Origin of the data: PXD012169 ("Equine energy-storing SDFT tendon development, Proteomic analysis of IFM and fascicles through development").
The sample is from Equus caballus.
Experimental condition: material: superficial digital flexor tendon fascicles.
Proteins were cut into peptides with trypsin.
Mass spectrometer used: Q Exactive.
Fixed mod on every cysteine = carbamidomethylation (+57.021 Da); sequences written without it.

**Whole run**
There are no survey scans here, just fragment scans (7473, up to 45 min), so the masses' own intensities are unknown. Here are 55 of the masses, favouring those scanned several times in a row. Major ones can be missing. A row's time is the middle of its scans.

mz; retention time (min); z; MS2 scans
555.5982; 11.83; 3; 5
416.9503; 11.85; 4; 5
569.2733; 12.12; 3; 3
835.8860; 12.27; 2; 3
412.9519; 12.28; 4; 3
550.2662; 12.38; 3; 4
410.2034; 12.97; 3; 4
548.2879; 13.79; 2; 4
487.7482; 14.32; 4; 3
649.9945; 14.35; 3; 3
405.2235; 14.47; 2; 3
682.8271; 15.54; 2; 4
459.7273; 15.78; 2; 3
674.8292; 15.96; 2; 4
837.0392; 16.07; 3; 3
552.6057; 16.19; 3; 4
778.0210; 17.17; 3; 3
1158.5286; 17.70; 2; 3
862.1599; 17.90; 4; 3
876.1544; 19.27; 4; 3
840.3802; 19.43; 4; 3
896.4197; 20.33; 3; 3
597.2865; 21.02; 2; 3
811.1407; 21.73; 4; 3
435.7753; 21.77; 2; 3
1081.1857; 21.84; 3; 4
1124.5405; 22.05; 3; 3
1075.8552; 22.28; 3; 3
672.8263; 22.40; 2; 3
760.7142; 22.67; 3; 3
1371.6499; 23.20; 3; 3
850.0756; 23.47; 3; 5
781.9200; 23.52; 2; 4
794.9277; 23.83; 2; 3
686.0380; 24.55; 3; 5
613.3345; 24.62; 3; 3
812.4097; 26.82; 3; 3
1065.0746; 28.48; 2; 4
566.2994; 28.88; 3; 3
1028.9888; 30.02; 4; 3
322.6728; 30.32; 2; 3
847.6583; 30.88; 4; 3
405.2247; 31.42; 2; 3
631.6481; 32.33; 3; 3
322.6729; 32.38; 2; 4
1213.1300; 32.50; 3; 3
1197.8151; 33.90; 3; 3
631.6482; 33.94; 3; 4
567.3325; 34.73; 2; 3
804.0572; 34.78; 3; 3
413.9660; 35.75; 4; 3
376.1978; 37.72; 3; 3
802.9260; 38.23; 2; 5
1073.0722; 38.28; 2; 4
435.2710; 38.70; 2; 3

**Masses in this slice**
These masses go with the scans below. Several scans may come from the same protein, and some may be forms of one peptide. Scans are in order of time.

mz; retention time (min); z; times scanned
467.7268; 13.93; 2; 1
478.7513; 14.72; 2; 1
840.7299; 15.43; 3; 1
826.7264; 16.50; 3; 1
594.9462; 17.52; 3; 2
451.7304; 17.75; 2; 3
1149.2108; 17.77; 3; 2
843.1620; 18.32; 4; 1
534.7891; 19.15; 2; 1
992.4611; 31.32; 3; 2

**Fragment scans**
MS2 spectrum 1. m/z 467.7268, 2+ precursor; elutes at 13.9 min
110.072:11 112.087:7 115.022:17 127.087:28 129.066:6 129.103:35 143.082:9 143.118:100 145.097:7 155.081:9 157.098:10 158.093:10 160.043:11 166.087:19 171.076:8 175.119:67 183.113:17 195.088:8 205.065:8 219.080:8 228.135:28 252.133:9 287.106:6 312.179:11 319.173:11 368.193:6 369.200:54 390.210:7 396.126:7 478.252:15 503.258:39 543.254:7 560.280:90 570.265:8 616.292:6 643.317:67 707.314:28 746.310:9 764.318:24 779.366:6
Peak identities: y1 +R = 175.12; y3 +GS = 319.17; y4 +A = 390.21; y5 +P[+15.9949] = 503.26; y5++ = 252.13; y6 +G = 560.28; y7 +M[+15.9949] = 707.31; b2 +AG = 129.07; b3 +V = 228.14; y1-NH3 = 158.09; y6-NH3 = 543.25; y7-CH4SO = 643.32; b5-CH4SO = 368.19; immonium R-NH3 = 112.09
Interpretation: AGVM[+15.9949]GP[+15.9949]AGSR (probable, 90%)
Source protein: Collagen type I alpha 2 chain (COL1A2, F6RTI8)

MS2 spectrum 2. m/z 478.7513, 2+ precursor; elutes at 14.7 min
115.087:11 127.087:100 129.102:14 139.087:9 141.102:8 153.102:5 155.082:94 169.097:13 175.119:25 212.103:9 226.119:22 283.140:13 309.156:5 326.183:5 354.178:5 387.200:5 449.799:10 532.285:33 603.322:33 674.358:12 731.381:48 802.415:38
Peak identities: y1 +R = 175.12; y6 = 532.29; y7 +A = 603.32; y8 +A = 674.36; y9 +G = 731.38; y10 +A = 802.42; b2 +GP = 155.08; b3 +A = 226.12; b4 +G = 283.14; b5 +A = 354.18; y4-NH3 = 387.20; a2 = 127.09; a5 = 326.18; int(PA-CO) = 141.10; int(PA) = 169.10
Interpretation: GPAGAAGATGAR (confident, 99%)
Source protein: Collagen type I alpha 2 chain (COL1A2, F6RTI8)

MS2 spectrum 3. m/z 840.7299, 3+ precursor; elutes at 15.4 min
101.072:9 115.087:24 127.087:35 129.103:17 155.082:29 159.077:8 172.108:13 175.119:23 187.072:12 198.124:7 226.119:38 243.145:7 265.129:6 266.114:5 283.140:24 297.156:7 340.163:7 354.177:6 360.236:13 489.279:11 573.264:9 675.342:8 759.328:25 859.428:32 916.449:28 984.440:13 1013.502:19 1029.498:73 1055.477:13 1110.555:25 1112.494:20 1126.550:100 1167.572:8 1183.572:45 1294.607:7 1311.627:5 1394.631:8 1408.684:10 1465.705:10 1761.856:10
Peak identities: y1 +R = 175.12; y3 +GK = 360.24; y4 +E = 489.28; y6 +GE = 675.34; y8 +PS = 859.43; y9 +G = 916.45; y10 +P[+15.9949] = 1029.50; y11 +P = 1126.55; y12 +G = 1183.57; y13 +Q = 1311.63; y14 +P = 1408.68; y15 +G = 1465.71; y19 = 1761.86; b2 +GE = 187.07; b6 = 573.26; b8 +GE = 759.33; b11 +PGA = 984.44; b12 +A = 1055.48; b13 +G = 1112.49; b16 +PQG = 1394.63; y3-NH3++ = 172.11; y13-NH3 = 1294.61; a2 = 159.08; int(PG-CO) = 127.09; int(PG) = 155.08; int(PQ-CO) = 198.12; int(PQ) = 226.12; int(NK) = 243.15; int(GPQ) = 283.14; int(PGAA) = 297.16; int(GPQG) = 340.16; int(AGPQ) = 354.18; immonium Q = 101.07
Interpretation: GESGNKGEPGAAGPQGPP[+15.9949]GPSGEEGKR (likely, 70%)
Source protein: Collagen type I alpha 2 chain (COL1A2, F6RTI8), if the peptide is right

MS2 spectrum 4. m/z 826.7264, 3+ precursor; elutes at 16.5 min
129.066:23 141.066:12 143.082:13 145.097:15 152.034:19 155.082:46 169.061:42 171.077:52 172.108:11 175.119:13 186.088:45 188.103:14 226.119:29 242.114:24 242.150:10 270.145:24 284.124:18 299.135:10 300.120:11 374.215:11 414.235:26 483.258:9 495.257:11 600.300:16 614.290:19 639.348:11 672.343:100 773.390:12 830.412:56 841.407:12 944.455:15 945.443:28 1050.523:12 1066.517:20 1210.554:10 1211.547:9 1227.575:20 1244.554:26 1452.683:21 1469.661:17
Peak identities: y1 +R = 175.12; y4 +AGA = 374.22; y7 +P[+15.9949]GQ = 672.34; y8 +T = 773.39; y9 +G = 830.41; y10 +N = 944.46; y13 +PGE = 1227.58; y13++ = 614.29; b2 +GQ = 186.09; b3 +P[+15.9949] = 299.14; y13-NH3 = 1210.55; b2-NH3 = 169.06; int(GAP) = 226.12; int(P[+15.9949]GA) = 242.11; int(P[+15.9949]GV) = 270.15; int(PGE) = 284.12; int(GEP[+15.9949]) = 300.12; int(VKGE) = 414.24; y13-NH3 isotope = 1211.55
Interpretation: GQP[+15.9949]GAP[+15.9949]GVKGEP[+15.9949]GAPGENGTP[+15.9949]GQAGAR (unlikely, 35%)
Source protein: Collagen type I alpha 2 chain (COL1A2, F6RTI8), if the peptide is right

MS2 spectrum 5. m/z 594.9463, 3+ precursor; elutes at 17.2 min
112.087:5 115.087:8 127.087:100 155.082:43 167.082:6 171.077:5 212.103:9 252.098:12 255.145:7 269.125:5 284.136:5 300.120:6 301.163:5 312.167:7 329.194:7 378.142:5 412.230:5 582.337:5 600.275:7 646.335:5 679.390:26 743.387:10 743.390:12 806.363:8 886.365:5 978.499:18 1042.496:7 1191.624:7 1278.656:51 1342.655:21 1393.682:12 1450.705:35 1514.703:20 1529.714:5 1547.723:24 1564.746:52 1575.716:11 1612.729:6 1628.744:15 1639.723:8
Peak identities: y3 +GPR = 329.19; y6 +GLM[+15.9949] = 646.34; y7 +P = 743.39; y10 +P[+15.9949]GE = 1042.50; y13 +SGR = 1342.66; y15 +GD = 1514.70; y16 +N = 1628.74; b2 +GP = 155.08; b3 +N = 269.13; y2-NH3 = 255.15; y3-NH3 = 312.17; y4-CH4SO = 412.23; y6-CH4SO = 582.34; y7-CH4SO = 679.39; y10-CH4SO = 978.50; y12-CH4SO = 1191.62; y13-CH4SO = 1278.66; y14-CH4SO = 1393.68; y15-CH4SO = 1450.71; y16-CH4SO = 1564.75; y16-NH3++ = 806.36; b3-NH3 = 252.10; a2 = 127.09; int(P[+15.9949]G) = 171.08; int(PN) = 212.10; int(P[+15.9949]GE) = 300.12; int(SGR) = 301.16; immonium R-NH3 = 112.09
Interpretation: GPNGDSGRP[+15.9949]GEPGLM[+15.9949]GPR (unlikely, 20%) or GPNGDSGRP[+15.9949]GEP[+15.9949]GLMGPR (unlikely, 15%)
The doubt is over which residue is modified.
Source protein: Collagen type I alpha 2 chain (COL1A2, F6RTI8), if the peptide is right

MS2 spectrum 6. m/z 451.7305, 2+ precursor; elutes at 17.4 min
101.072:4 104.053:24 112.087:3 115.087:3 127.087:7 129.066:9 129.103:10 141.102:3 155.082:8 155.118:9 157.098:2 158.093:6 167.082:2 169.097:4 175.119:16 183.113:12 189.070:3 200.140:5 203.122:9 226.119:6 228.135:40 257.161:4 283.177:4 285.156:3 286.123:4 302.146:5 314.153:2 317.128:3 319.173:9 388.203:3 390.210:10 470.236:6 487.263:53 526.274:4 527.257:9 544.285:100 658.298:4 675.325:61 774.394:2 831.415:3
Relative to scan 1, this peptide measures about 31.99 Da lighter. Recurring here: scan 1's b2, b3, y1, y3 and y4. Shifted by that mass: scan 1's y7 to 675.33.
Peak identities: y1 +R = 175.12; y3 +GS = 319.17; y4 +A = 390.21; y5 +P = 487.26; y6 +G = 544.29; y7 +M = 675.33; y8 +V = 774.39; y9 +G = 831.42; b2 +AG = 129.07; b3 +V = 228.14; y1-NH3 = 158.09; y3-NH3 = 302.15; y5-NH3 = 470.24; y6-H2O = 526.27; y6-NH3 = 527.26; y7-NH3 = 658.30; a2 = 101.07; a3 = 200.14; int(GP-CO) = 127.09; int(GV-CO) = 129.10; int(PA-CO) = 141.10; int(GP) = 155.08; int(GV) = 157.10; int(PA) = 169.10; int(MG) = 189.07; int(GPA) = 226.12; int(MGP) = 286.12; immonium M = 104.05; immonium R-NH3 = 112.09
Interpretation: AGVMGPAGSR (confident, 99%)
Source protein: Collagen type I alpha 2 chain (COL1A2, F6RTI8)

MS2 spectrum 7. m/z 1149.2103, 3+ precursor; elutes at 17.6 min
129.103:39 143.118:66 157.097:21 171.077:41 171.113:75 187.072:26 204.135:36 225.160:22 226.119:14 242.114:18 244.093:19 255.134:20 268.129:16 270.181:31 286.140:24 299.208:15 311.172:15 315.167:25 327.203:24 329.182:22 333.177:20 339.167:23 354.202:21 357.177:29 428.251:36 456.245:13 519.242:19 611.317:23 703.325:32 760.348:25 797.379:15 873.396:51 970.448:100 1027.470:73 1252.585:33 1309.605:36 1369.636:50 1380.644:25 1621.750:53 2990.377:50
Peak identities: no ion series assigned
Interpretation: not identified

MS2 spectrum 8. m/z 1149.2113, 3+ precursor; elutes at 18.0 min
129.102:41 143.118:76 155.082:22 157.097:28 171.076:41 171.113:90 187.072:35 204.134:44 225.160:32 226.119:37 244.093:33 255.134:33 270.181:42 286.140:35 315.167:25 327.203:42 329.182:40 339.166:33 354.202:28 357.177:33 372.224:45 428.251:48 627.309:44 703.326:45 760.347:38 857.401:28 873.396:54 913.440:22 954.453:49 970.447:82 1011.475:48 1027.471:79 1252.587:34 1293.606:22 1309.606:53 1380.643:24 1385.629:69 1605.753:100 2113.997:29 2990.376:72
Peak identities: y2 +GK = 204.13; y7 = 703.33; y8 +G = 760.35; y9 +P[+15.9949] = 873.40; y10 +P = 970.45; y11 +G = 1027.47; y13 +PQ = 1252.59; y14 +G = 1309.61; y15 +A = 1380.64; y18 +PGA = 1605.75; y33 = 2990.38; b2 +GL = 171.11; b3 +V = 270.18; b4 +G = 327.20; b11 = 954.45; y1-H2O = 129.10; y3-H2O = 315.17; a2 = 143.12; int(PG) = 155.08; int(VG) = 157.10; int(P[+15.9949]G) = 171.08; int(GE) = 187.07; int(PQ) = 226.12; int(VGE) = 286.14
Interpretation: GLVGEP[+15.9949]GP[+15.9949]AGSKGESGNKGEPGAAGPQGPP[+15.9949]GPSGEEGK (unlikely, 25%) or GLVGEP[+15.9949]GPAGSKGESGNKGEP[+15.9949]GAAGPQGPP[+15.9949]GPSGEEGK (unlikely, 5%)
The doubt is over which residue is modified.
Source protein: Collagen type I alpha 2 chain (COL1A2, F6RTI8), if the peptide is right

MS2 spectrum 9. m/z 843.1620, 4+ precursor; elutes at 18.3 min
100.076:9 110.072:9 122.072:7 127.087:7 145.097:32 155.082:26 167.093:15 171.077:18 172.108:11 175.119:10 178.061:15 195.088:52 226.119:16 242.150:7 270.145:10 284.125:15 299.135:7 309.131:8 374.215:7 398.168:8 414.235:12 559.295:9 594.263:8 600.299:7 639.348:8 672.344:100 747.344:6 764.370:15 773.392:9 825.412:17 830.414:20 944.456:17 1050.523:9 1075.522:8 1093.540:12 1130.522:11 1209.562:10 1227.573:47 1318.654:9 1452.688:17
Peak identities: no ion series assigned
Interpretation: no reliable match

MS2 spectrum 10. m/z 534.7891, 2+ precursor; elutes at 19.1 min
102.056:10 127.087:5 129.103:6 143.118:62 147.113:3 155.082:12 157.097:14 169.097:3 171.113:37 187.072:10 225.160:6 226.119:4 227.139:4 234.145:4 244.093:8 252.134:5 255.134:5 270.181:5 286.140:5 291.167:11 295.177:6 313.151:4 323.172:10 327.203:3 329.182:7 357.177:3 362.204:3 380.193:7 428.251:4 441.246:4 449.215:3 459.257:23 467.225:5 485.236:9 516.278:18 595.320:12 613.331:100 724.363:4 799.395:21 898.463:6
Peak identities: y1 +K = 147.11; y2 +S = 234.15; y3 +G = 291.17; y4 +A = 362.20; y5 +P = 459.26; y6 +G = 516.28; y7 +P = 613.33; y9 +GE = 799.40; y10 +V = 898.46; b2 +GL = 171.11; b3 +V = 270.18; b4 +G = 327.20; y1-H2O = 129.10; y5-H2O = 441.25; y7-H2O = 595.32; y8-H2O = 724.36; a2 = 143.12; int(PG-CO) = 127.09; int(PG) = 155.08; int(VG) = 157.10; int(PA) = 169.10; int(GE) = 187.07; int(GPA) = 226.12; int(PGP) = 252.13; int(VGE) = 286.14; int(PAGS) = 313.15; int(PGPA) = 323.17; int(PGPAG) = 380.19; int(PGPAGS) = 467.23; immonium E = 102.06
Interpretation: GLVGEPGPAGSK (confident, 99%)
Source protein: Collagen type I alpha 2 chain (COL1A2, F6RTI8)

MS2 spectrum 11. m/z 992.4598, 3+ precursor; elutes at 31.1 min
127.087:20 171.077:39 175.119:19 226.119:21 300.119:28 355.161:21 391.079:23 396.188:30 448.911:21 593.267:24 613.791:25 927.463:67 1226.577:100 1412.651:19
Peak identities: y1 +R = 175.12; y10 = 927.46; y13 +P[+15.9949]GE = 1226.58; y13++ = 613.79; y15 +GE = 1412.65; b5 = 396.19; b8-H2O = 593.27; a2 = 127.09; int(P[+15.9949]G) = 171.08; int(PQ) = 226.12; int(GEP[+15.9949]) = 300.12; int(PAGE) = 355.16
Interpretation: GPP[+15.9949]GASGAP[+15.9949]GPQGFQGPAGEP[+15.9949]GEP[+15.9949]GQTGPAGAR (unlikely, 25%) or GP[+15.9949]PGASGAP[+15.9949]GPQGFQGPAGEP[+15.9949]GEP[+15.9949]GQTGPAGAR (unlikely, 5%)
The doubt is over which residue is modified.
Source protein: Collagen type I alpha 2 chain (COL1A2, F6RTI8), if the peptide is right

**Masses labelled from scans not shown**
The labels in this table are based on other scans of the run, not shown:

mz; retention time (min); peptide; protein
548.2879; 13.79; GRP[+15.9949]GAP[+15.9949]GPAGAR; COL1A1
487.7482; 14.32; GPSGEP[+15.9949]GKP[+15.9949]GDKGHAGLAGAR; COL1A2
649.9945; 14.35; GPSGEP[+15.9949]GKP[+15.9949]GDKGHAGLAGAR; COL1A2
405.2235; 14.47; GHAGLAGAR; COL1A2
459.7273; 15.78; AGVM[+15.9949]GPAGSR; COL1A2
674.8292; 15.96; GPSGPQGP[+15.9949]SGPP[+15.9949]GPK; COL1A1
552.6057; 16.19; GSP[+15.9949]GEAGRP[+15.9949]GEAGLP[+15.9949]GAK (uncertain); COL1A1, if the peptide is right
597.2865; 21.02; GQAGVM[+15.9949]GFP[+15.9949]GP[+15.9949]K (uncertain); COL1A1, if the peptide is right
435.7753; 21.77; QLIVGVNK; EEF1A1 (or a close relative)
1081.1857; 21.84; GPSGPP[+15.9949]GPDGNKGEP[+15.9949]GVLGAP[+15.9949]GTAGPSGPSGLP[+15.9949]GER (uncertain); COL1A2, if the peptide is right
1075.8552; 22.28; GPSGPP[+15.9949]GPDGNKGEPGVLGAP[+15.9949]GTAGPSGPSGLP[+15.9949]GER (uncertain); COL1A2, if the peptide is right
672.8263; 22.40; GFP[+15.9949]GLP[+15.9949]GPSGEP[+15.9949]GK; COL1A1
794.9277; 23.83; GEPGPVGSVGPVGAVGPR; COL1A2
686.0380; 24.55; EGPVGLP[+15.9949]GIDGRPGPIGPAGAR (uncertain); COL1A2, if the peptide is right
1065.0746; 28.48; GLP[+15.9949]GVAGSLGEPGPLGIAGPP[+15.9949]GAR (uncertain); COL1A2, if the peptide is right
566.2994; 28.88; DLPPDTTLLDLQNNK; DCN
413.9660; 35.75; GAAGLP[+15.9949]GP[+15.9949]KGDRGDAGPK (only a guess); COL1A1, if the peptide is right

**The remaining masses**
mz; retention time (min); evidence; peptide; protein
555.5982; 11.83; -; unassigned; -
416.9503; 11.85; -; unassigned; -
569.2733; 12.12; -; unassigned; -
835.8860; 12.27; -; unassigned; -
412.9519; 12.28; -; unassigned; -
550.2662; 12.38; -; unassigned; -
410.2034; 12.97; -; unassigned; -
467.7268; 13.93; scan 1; AGVM[+15.9949]GP[+15.9949]AGSR; COL1A2
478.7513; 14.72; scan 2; GPAGAAGATGAR; COL1A2
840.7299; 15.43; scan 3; GESGNKGEPGAAGPQGPP[+15.9949]GPSGEEGKR (uncertain); COL1A2, if the peptide is right
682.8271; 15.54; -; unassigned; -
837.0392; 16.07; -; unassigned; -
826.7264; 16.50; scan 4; GQP[+15.9949]GAP[+15.9949]GVKGEP[+15.9949]GAPGENGTP[+15.9949]GQAGAR (only a guess); COL1A2, if the peptide is right
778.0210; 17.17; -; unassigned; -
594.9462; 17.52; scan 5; GPNGDSGRP[+15.9949]GEPGLM[+15.9949]GPR (only a guess); COL1A2, if the peptide is right
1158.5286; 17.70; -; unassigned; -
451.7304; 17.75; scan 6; AGVMGPAGSR; COL1A2
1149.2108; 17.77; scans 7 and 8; GLVGEP[+15.9949]GP[+15.9949]AGSKGESGNKGEPGAAGPQGPP[+15.9949]GPSGEEGK (only a guess); COL1A2, if the peptide is right
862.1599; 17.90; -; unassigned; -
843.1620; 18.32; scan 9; unassigned; -
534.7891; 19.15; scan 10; GLVGEPGPAGSK; COL1A2
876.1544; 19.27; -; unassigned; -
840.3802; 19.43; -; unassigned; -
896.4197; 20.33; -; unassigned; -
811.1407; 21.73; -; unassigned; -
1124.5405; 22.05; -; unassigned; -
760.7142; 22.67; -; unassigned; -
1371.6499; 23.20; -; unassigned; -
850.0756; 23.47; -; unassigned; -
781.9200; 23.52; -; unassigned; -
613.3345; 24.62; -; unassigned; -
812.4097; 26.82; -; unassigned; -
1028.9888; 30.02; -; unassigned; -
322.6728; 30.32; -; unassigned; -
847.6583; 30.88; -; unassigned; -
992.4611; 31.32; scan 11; GPP[+15.9949]GASGAP[+15.9949]GPQGFQGPAGEP[+15.9949]GEP[+15.9949]GQTGPAGAR (only a guess); COL1A2, if the peptide is right
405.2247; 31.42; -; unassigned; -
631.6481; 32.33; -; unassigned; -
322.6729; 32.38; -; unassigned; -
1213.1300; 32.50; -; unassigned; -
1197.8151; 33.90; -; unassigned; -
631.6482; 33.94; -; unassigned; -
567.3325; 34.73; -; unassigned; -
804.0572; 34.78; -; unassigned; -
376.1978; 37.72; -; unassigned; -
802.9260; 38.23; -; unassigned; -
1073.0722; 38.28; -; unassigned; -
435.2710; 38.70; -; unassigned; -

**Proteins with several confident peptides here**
- Scans 1, 2, 6 and 10: 3 peptides of Collagen type I alpha 2 chain (COL1A2, F6RTI8). These scans cover residues 329-352 and 412-421 of its 1364 residues. Scans 3, 4, 5, 8 and 11 may belong here too.